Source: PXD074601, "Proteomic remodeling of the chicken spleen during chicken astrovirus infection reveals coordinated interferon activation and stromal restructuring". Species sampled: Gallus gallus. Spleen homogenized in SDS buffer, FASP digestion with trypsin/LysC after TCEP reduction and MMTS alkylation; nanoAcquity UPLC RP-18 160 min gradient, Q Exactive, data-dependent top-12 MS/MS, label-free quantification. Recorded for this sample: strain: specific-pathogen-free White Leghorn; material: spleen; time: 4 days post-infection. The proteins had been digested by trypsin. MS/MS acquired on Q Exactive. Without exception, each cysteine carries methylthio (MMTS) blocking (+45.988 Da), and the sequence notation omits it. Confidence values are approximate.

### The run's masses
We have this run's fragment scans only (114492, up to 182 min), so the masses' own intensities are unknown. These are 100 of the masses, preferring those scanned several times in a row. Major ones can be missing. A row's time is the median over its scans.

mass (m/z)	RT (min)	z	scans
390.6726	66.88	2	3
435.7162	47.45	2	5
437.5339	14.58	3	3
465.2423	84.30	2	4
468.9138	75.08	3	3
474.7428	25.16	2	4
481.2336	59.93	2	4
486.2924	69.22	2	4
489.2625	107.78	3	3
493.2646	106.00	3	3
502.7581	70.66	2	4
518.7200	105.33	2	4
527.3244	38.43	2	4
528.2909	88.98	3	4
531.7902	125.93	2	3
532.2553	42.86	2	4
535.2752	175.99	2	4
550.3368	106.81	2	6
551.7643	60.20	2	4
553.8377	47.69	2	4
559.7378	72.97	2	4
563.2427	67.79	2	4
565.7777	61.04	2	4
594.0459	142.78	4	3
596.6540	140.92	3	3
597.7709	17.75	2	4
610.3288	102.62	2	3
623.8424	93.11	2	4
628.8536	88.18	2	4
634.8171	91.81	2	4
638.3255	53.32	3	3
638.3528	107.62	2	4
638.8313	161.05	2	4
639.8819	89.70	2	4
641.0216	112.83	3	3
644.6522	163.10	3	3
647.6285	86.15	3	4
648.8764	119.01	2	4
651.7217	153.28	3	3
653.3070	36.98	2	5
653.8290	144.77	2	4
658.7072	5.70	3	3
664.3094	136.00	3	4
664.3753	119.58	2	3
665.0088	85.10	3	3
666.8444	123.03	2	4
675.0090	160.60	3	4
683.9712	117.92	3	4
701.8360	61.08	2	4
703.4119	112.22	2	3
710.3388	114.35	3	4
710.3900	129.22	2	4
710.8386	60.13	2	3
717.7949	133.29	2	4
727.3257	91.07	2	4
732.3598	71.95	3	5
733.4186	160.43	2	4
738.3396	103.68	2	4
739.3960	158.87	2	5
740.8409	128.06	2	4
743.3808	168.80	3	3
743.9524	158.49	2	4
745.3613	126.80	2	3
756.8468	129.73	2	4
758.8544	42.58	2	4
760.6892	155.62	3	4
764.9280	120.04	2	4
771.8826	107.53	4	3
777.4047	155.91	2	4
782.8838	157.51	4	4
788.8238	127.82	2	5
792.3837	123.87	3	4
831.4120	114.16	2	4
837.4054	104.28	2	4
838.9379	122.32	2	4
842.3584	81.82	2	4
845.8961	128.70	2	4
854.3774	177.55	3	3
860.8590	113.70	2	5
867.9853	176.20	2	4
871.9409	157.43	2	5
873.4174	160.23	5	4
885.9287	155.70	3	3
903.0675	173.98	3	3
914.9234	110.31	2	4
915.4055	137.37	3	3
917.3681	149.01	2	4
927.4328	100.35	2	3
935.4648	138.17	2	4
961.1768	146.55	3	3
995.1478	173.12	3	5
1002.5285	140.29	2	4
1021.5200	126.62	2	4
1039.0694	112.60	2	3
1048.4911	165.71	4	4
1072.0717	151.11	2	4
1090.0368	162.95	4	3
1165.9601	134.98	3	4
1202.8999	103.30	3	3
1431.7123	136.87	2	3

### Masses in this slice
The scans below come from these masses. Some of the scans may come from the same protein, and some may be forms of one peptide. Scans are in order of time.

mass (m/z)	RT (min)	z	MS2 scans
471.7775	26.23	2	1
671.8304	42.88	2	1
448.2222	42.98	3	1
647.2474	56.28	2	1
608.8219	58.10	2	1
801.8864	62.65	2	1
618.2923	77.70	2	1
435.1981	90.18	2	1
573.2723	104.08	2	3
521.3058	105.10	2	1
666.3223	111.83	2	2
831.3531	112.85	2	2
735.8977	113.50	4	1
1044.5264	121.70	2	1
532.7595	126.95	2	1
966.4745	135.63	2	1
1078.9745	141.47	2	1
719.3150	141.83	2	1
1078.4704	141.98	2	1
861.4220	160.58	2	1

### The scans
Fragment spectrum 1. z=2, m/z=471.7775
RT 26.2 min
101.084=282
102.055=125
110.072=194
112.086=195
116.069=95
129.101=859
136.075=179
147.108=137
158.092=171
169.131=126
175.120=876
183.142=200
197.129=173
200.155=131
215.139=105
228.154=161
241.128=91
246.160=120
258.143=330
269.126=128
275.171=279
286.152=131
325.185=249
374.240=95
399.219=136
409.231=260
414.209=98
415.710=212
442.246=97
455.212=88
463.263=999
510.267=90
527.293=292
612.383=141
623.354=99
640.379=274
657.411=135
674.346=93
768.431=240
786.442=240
Top candidate: REQLLQR
ID confidence: 99%
From: 14-3-3 domain-containing protein (RCJMB04_10g10, Q5ZKJ2)
Identified fragments: 175.120: y_1; 657.411: y_5; 786.442: y_6; 286.152: b_2; 414.209: b_3; 527.293: b_4; 640.379: b_5; 768.431: b_6; 158.092: y_1-NH3; 269.126: b_2-NH3; 510.267: b_4-NH3; 623.354: b_5-NH3; 612.383: a_5; 463.263: precursor-NH3++; 102.055: immonium E; 112.086: immonium R-NH3

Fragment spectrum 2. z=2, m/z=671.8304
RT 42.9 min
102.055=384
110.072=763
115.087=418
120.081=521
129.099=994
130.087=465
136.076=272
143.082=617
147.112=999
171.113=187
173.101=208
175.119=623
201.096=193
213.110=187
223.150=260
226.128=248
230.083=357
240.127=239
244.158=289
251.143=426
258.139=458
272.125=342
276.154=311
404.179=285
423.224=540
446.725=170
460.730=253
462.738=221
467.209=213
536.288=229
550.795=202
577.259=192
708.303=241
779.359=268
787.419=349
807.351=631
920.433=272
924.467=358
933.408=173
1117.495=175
Top candidate: AAEFHNHIFEK
ID confidence: 99%
From: 14 kDa phosphohistidine phosphatase (PHPT1L, A0A3Q3AHU9)
Identified fragments: 147.112: y_1; 276.154: y_2; 423.224: y_3; 787.419: y_6; 924.467: y_7; 462.738: y_7++; 143.082: b_2; 272.125: b_3; 807.351: b_7; 404.179: b_7++; 920.433: b_8; 460.730: b_8++; 130.087: y_1-NH3; 115.087: a_2; 779.359: a_7; 102.055: immonium E; 110.072: immonium H; 120.081: immonium F

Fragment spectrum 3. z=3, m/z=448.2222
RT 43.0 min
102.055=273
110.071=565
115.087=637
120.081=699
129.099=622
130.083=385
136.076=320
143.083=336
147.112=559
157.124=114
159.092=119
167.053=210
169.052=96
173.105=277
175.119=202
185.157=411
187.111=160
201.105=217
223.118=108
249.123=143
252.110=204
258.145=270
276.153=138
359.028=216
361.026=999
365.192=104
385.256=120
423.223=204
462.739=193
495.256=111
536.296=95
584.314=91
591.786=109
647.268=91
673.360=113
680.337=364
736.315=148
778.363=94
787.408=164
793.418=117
The same neutral mass as scan 2, in a different charge state and at about the same time. Recurring here: scan 2's b_2, y_1, y_2, y_3, y_6 and y_7++.
Top candidate: AAEFHNHIFEK
ID confidence: 99%
From: 14 kDa phosphohistidine phosphatase (PHPT1L, A0A3Q3AHU9)
Identified fragments: 147.112: y_1; 276.153: y_2; 423.223: y_3; 673.360: y_5; 787.408: y_6; 462.739: y_7++; 143.083: b_2; 258.145: y_2-H2O; 591.786: y_9-H2O++; 115.087: a_2; 365.192: internal NHI; 102.055: immonium E; 110.071: immonium H; 120.081: immonium F

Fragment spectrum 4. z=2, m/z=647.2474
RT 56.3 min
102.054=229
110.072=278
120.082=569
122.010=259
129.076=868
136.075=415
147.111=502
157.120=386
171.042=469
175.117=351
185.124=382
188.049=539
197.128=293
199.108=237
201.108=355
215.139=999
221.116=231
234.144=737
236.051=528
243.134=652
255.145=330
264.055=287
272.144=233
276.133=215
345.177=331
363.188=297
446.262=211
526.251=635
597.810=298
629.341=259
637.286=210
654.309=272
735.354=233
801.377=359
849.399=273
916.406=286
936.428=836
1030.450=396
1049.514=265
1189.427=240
Top candidate: NCNDFQYESK
ID confidence: 99%
From: 14-3-3 domain-containing protein (RCJMB04_10g10, Q5ZKJ2)
Identified fragments: 147.111: y_1; 234.144: y_2; 363.188: y_3; 526.251: y_4; 654.309: y_5; 801.377: y_6; 916.406: y_7; 1030.450: y_8; 345.177: y_3-H2O; 637.286: y_5-NH3; 236.051: a_2; 102.054: immonium E; 120.082: immonium F; 136.075: immonium Y

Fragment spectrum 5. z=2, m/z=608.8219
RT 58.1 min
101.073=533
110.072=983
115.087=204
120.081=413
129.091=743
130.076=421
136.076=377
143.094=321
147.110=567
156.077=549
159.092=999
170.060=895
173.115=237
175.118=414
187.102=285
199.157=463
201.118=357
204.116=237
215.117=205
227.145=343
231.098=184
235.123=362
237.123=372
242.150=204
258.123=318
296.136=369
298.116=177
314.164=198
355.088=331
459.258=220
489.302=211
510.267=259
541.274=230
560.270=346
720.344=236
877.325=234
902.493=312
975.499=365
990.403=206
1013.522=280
Top candidate: WQDAQVTLQK
ID confidence: 25%
Other possibilities: AAVTEEIQEVK (confidence 10%); none of these (confidence 65%)
Different peptides fit this precursor.
Identified fragments, assuming the first: 147.110: y_1; 489.302: y_4; 902.493: y_8; 1013.522: y_9-NH3; 298.116: b_2-NH3; 159.092: immonium W

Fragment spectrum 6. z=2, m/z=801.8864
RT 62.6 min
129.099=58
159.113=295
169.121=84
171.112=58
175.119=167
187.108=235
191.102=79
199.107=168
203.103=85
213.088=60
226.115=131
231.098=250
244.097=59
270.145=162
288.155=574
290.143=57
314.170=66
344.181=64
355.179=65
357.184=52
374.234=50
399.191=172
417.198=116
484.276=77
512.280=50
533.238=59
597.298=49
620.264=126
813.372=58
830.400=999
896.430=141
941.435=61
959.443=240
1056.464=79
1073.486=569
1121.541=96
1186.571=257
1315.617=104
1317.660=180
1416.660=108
Top candidate: SVTELNEPLSNEDR
ID confidence: 99%
From: 14-3-3 domain-containing protein (RCJMB04_10g10, Q5ZKJ2)
Identified fragments: 175.119: y_1; 290.143: y_2; 620.264: y_5; 830.400: y_7; 959.443: y_8; 1073.486: y_9; 1186.571: y_10; 1315.617: y_11; 1416.660: y_12; 187.108: b_2; 288.155: b_3; 417.198: b_4; 813.372: y_7-NH3; 941.435: y_8-H2O; 1056.464: y_9-NH3; 270.145: b_3-H2O; 399.191: b_4-H2O; 159.113: a_2; 203.103: internal TE-CO; 213.088: internal TE-H2O; 231.098: internal TE; 344.181: internal TEL

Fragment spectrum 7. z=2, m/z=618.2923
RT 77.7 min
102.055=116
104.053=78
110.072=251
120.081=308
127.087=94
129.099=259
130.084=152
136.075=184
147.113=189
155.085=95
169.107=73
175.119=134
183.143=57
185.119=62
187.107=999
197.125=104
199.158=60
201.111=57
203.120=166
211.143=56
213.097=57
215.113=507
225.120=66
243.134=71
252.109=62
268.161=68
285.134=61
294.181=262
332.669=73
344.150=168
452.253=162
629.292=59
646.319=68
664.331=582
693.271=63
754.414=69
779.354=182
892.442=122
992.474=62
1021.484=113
Top candidate: DVEIDPDGTFK
ID confidence: 99%
From: 14 kDa phosphohistidine phosphatase (PHPT1L, A0A3Q3AHU9)
Identified fragments: 147.113: y_1; 294.181: y_2; 452.253: y_4; 664.331: y_6; 332.669: y_6++; 779.354: y_7; 892.442: y_8; 1021.484: y_9; 646.319: y_6-H2O; 187.107: a_2; 243.134: internal EI; 102.055: immonium E; 120.081: immonium F

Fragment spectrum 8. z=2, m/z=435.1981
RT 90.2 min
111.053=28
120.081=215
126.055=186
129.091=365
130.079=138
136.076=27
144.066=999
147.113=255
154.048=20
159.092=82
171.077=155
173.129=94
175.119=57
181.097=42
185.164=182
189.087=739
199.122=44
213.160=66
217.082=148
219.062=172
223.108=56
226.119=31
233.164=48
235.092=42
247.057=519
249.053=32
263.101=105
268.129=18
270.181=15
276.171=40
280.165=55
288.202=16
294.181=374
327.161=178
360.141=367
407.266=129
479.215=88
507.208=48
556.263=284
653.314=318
Top candidate: DTPCLFK
ID confidence: 99%
From: Dipeptidyl peptidase 1 (CTSC, A0A8V0XNR7)
Identified fragments: 147.113: y_1; 294.181: y_2; 407.266: y_3; 556.263: y_4; 653.314: y_5; 327.161: y_5++; 217.082: b_2; 276.171: y_2-H2O; 189.087: a_2; 360.141: internal PCL; 507.208: internal PCLF; 120.081: immonium F

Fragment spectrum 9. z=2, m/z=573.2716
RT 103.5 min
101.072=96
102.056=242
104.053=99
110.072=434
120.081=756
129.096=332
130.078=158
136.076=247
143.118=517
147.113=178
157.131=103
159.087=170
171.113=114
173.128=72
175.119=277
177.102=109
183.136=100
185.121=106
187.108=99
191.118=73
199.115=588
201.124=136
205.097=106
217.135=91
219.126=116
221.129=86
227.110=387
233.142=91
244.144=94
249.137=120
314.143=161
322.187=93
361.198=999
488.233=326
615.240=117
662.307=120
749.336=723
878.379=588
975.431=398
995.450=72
Top candidate: GLPESWDWR
ID confidence: 99%
From: Dipeptidyl peptidase 1 (CTSC, A0A8V0XNR7)
Identified fragments: 175.119: y_1; 361.198: y_2; 662.307: y_4; 749.336: y_5; 878.379: y_6; 975.431: y_7; 171.113: b_2; 143.118: a_2; 615.240: internal PESWD; 102.056: immonium E

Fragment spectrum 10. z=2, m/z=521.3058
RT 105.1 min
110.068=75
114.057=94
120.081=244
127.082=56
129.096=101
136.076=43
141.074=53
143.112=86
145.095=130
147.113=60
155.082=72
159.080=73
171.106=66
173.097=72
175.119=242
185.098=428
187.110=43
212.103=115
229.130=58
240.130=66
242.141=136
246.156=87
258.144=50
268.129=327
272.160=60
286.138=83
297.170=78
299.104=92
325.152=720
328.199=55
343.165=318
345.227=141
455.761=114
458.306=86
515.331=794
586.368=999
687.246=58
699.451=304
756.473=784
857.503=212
Top candidate: LAQEAALVAR
ID confidence: 40%
Other possibilities: [+42.0106]-AATTGVKVPR (confidence 15%); none of these (confidence 45%)
Different peptides fit this precursor.
From: Glutamate receptor (GRIK4, A0A8V1A4D7), if the peptide is right
Identified fragments, assuming the first: 175.119: y_1; 246.156: y_2; 345.227: y_3; 458.306: y_4; 229.130: y_2-NH3; 328.199: y_3-NH3; 455.761: y_9-H2O++

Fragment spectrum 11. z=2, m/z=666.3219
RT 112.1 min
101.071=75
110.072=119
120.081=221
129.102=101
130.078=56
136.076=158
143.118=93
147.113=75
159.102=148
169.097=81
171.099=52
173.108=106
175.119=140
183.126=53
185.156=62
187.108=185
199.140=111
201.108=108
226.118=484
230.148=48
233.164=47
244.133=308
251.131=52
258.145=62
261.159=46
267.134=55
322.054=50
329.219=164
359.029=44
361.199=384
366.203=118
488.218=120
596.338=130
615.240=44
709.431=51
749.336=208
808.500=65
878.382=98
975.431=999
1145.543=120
Relative to scan 9, this peptide measures about 186.10 Da heavier. Shared peaks include that scan's y_1, y_2, y_5, y_6 and y_7.
Top candidate: VSGLPESWDWR
ID confidence: 99%
From: Dipeptidyl peptidase 1 (CTSC, A0A8V0XNR7)
Identified fragments: 175.119: y_1; 361.199: y_2; 749.336: y_5; 878.382: y_6; 975.431: y_7; 488.218: y_7++; 1145.543: y_9; 187.108: b_2; 169.097: b_2-H2O; 226.118: b_3-H2O; 258.145: internal SGL; 615.240: internal PESWD

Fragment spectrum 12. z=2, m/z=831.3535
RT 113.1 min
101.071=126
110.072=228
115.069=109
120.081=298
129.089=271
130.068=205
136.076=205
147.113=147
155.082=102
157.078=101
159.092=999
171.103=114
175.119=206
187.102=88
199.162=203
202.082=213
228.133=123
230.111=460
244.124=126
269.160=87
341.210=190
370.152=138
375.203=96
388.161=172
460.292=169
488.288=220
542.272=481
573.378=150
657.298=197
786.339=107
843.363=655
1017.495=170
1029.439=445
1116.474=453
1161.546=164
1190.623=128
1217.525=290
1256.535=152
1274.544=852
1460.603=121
Top candidate: NSWGTSWGEDGYFR
ID confidence: 99%
From: Dipeptidyl peptidase 1 (CTSC, A0A8V0XNR7)
Identified fragments: 175.119: y_1; 542.272: y_4; 657.298: y_5; 786.339: y_6; 843.363: y_7; 1029.439: y_8; 1116.474: y_9; 1217.525: y_10; 1274.544: y_11; 202.082: b_2; 388.161: b_3; 1256.535: y_11-H2O; 370.152: b_3-H2O; 120.081: immonium F; 136.076: immonium Y; 159.092: immonium W

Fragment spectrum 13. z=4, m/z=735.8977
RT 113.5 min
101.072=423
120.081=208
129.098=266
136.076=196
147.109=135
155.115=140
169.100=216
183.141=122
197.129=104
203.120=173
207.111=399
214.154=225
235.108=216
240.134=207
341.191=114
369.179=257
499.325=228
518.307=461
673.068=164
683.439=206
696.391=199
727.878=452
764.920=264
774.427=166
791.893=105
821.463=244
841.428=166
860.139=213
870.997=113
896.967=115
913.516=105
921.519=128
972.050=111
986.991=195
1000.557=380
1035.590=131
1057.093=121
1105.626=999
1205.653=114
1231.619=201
Top candidate: SFQPAAEPLGTTVLHAAVDTRPQPLPAR
ID confidence: 90%
From: Cytosolic endo-beta-N-acetylglucosaminidase (ENGASE, A0A8V1ABN3)
Identified fragments: 518.307: y_9++; 696.391: y_13++; 764.920: y_14++; 821.463: y_15++; 870.997: y_16++; 921.519: y_17++; 972.050: y_18++; 1000.557: y_19++; 1057.093: y_20++; 1105.626: y_21++; 1205.653: y_23++; 860.139: y_25+++; 235.108: b_2; 207.111: a_2; 240.134: internal PAA; 369.179: internal PAAE; 101.072: immonium Q; 120.081: immonium F

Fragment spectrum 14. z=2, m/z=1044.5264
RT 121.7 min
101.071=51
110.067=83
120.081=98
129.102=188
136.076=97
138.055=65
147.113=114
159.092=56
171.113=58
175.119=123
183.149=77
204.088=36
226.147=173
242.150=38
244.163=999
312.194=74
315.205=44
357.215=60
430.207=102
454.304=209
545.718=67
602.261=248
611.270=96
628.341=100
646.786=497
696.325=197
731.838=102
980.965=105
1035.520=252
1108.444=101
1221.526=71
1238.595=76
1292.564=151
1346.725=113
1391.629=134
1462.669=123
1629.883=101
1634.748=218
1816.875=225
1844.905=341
Top candidate: RGTDECAIESIAVAATPIPK
ID confidence: 90%
From: Dipeptidyl peptidase 1 (CTSC, A0A8V0XNR7)
Identified fragments: 147.113: y_1; 244.163: y_2; 454.304: y_4; 430.207: b_4; 1108.444: b_10; 1221.526: b_11; 611.270: b_11++; 1292.564: b_12; 646.786: b_12++; 1391.629: b_13; 696.325: b_13++; 1462.669: b_14; 731.838: b_14++; 1634.748: b_16; 1844.905: b_18; 129.102: y_1-H2O; 545.718: b_10-H2O++; 602.261: b_11-H2O++; 1035.520: precursor-H2O++; 171.113: internal AV; 242.150: internal AVA; 312.194: internal TPI

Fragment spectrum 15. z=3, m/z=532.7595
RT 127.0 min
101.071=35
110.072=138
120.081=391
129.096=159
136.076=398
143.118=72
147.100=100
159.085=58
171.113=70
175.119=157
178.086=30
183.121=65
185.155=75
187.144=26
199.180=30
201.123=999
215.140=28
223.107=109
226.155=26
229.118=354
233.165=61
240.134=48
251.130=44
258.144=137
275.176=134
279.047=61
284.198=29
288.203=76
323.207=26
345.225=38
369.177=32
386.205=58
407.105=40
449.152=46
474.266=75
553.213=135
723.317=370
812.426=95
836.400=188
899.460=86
Top candidate: no peptide assigned

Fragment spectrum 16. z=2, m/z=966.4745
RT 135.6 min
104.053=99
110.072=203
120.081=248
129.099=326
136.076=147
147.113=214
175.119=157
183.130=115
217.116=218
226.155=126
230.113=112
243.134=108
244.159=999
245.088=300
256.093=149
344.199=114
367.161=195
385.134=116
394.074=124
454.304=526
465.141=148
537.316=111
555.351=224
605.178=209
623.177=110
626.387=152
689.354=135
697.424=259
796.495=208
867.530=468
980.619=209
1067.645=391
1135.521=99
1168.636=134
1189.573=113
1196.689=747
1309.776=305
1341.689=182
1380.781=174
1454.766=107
Top candidate: GTDECAIESIAVAATPIPK
ID confidence: 99%
From: Dipeptidyl peptidase 1 (CTSC, A0A8V0XNR7)
Identified fragments: 147.113: y_1; 454.304: y_4; 555.351: y_5; 626.387: y_6; 697.424: y_7; 796.495: y_8; 867.530: y_9; 980.619: y_10; 1067.645: y_11; 1196.689: y_12; 1309.776: y_13; 623.177: b_6; 226.155: y_2-H2O; 256.093: b_3-H2O; 385.134: b_4-H2O; 243.134: internal IE; 394.074: internal DEC

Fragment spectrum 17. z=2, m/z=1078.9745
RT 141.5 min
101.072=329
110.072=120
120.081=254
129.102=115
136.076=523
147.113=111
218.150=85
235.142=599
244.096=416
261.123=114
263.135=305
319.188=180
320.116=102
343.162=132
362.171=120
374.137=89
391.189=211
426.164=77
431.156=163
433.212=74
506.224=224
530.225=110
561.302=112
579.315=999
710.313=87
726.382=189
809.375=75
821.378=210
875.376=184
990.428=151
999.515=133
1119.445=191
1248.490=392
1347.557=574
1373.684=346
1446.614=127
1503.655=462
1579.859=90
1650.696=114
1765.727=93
Top candidate: YVQDFGVVEEDCFPYTAK selected as M+1
ID confidence: 99%
From: Dipeptidyl peptidase 1 (CTSC, A0A8V0XNR7)
Identified fragments: 147.113: y_1; 218.150: y_2; 579.315: y_5; 726.382: y_6; 875.376: y_7; 1119.445: y_9; 1248.490: y_10; 1347.557: y_11; 1446.614: y_12; 1503.655: y_13; 1650.696: y_14; 1765.727: y_15; 263.135: b_2; 506.224: b_4; 710.313: b_6; 809.375: b_7; 129.102: y_1-H2O; 561.302: y_5-H2O; 235.142: a_2; 261.123: internal PY; 343.162: internal VQD; 362.171: internal PYT; 101.072: immonium Q; 120.081: immonium F; 136.076: immonium Y

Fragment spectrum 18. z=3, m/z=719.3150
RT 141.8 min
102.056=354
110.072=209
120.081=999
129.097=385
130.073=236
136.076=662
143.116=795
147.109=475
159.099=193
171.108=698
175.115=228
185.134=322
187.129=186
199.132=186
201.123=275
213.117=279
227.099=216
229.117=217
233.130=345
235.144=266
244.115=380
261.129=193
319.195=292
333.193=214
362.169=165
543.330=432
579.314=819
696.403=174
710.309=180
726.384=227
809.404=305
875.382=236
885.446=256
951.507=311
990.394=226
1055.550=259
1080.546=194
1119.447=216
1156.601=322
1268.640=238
Top candidate: YVQDFGVVEEDCFPYTAK
ID confidence: 90%
From: Dipeptidyl peptidase 1 (CTSC, A0A8V0XNR7)
Identified fragments: 319.195: y_3; 579.314: y_5; 726.384: y_6; 875.382: y_7; 990.394: y_8; 1119.447: y_9; 710.309: b_6; 201.123: y_2-NH3; 235.144: a_2; 362.169: internal PYT; 102.056: immonium E; 120.081: immonium F; 136.076: immonium Y

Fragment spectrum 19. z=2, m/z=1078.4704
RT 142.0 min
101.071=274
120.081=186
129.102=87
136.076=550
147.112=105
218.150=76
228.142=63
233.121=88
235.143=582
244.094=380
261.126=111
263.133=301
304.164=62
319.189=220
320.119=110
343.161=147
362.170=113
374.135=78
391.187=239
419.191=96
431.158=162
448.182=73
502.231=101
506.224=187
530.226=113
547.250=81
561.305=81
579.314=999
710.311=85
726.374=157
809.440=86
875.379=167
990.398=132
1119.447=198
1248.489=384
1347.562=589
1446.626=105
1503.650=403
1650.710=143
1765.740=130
Same neutral mass as scan 18, at another charge and at about the same time. Shared peaks include that scan's b_6, y_5, y_6, y_7, y_8 and y_9.
Top candidate: YVQDFGVVEEDCFPYTAK
ID confidence: 99%
From: Dipeptidyl peptidase 1 (CTSC, A0A8V0XNR7)
Identified fragments: 147.112: y_1; 218.150: y_2; 579.314: y_5; 726.374: y_6; 875.379: y_7; 990.398: y_8; 1119.447: y_9; 1248.489: y_10; 1347.562: y_11; 1446.626: y_12; 1503.650: y_13; 1650.710: y_14; 1765.740: y_15; 506.224: b_4; 710.311: b_6; 129.102: y_1-H2O; 561.305: y_5-H2O; 235.143: a_2; 244.094: internal QD; 304.164: internal FGV; 343.161: internal VQD; 362.170: internal PYT; 419.191: internal DFGV; 448.182: internal QDFG; 101.071: immonium Q; 120.081: immonium F; 136.076: immonium Y

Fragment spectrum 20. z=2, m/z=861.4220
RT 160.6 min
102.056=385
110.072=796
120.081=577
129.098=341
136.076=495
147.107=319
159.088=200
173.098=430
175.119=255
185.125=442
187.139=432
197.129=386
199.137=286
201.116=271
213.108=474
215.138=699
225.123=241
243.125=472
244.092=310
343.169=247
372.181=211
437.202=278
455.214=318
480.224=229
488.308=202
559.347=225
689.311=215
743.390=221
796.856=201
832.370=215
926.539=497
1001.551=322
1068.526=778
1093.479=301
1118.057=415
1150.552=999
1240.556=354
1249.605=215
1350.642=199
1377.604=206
Top candidate: ELETVCN[+0.9840]DVLALLDK
ID confidence: 85%
Other possibilities: none of these (confidence 15%)
From: 14-3-3 domain-containing protein (RCJMB04_10g10, Q5ZKJ2)
Identified fragments: 488.308: y_4; 559.347: y_5; 1001.551: y_9; 1150.552: y_10; 1249.605: y_11; 372.181: b_3; 225.123: b_2-H2O; 455.214: b_4-H2O; 102.056: a_1; 215.138: a_2

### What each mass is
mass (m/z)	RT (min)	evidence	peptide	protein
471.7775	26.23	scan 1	REQLLQR	14-3-3 domain-containing protein (Q5ZKJ2)
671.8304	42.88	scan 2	AAEFHNHIFEK	PHPT1L
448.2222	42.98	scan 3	AAEFHNHIFEK	PHPT1L
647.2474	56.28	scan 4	NCNDFQYESK	14-3-3 domain-containing protein (Q5ZKJ2)
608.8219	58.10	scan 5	WQDAQVTLQK (only a guess)	-
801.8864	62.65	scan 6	SVTELNEPLSNEDR	14-3-3 domain-containing protein (Q5ZKJ2)
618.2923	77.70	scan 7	DVEIDPDGTFK	PHPT1L
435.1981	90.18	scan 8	DTPCLFK	CTSC
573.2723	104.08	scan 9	GLPESWDWR	CTSC
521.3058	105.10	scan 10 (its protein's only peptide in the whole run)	LAQEAALVAR (only a guess)	GRIK4, if the peptide is right (rests on one peptide)
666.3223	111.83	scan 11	VSGLPESWDWR	CTSC
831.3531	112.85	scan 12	NSWGTSWGEDGYFR	CTSC
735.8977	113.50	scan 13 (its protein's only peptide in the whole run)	SFQPAAEPLGTTVLHAAVDTRPQPLPAR	ENGASE (rests on one peptide)
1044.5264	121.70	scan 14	RGTDECAIESIAVAATPIPK	CTSC
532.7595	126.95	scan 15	unassigned	-
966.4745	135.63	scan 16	GTDECAIESIAVAATPIPK	CTSC
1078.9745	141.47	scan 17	YVQDFGVVEEDCFPYTAK selected as M+1	CTSC
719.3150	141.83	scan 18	YVQDFGVVEEDCFPYTAK	CTSC
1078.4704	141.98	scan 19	YVQDFGVVEEDCFPYTAK	CTSC
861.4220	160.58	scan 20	ELETVCN[+0.9840]DVLALLDK	14-3-3 domain-containing protein (Q5ZKJ2)

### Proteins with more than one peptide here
- Scans 1, 4, 6 and 20: 4 peptides of 14-3-3 domain-containing protein (RCJMB04_10g10, Q5ZKJ2). These scans cover residues 4-10, 29-42, 92-106 and 111-120 of its 247 residues.
- Scans 2, 3 and 7: 2 peptides of 14 kDa phosphohistidine phosphatase (PHPT1L, A0A3Q3AHU9). These scans cover residues 6-16 and 39-49 of its 115 residues.
- Scans 8, 9, 11, 12, 14, 16, 17, 18 and 19: 7 peptides of Dipeptidyl peptidase 1 (CTSC, A0A8V0XNR7). These scans cover residues 225-235, 307-331, 424-437 and 440-459 of its 460 residues.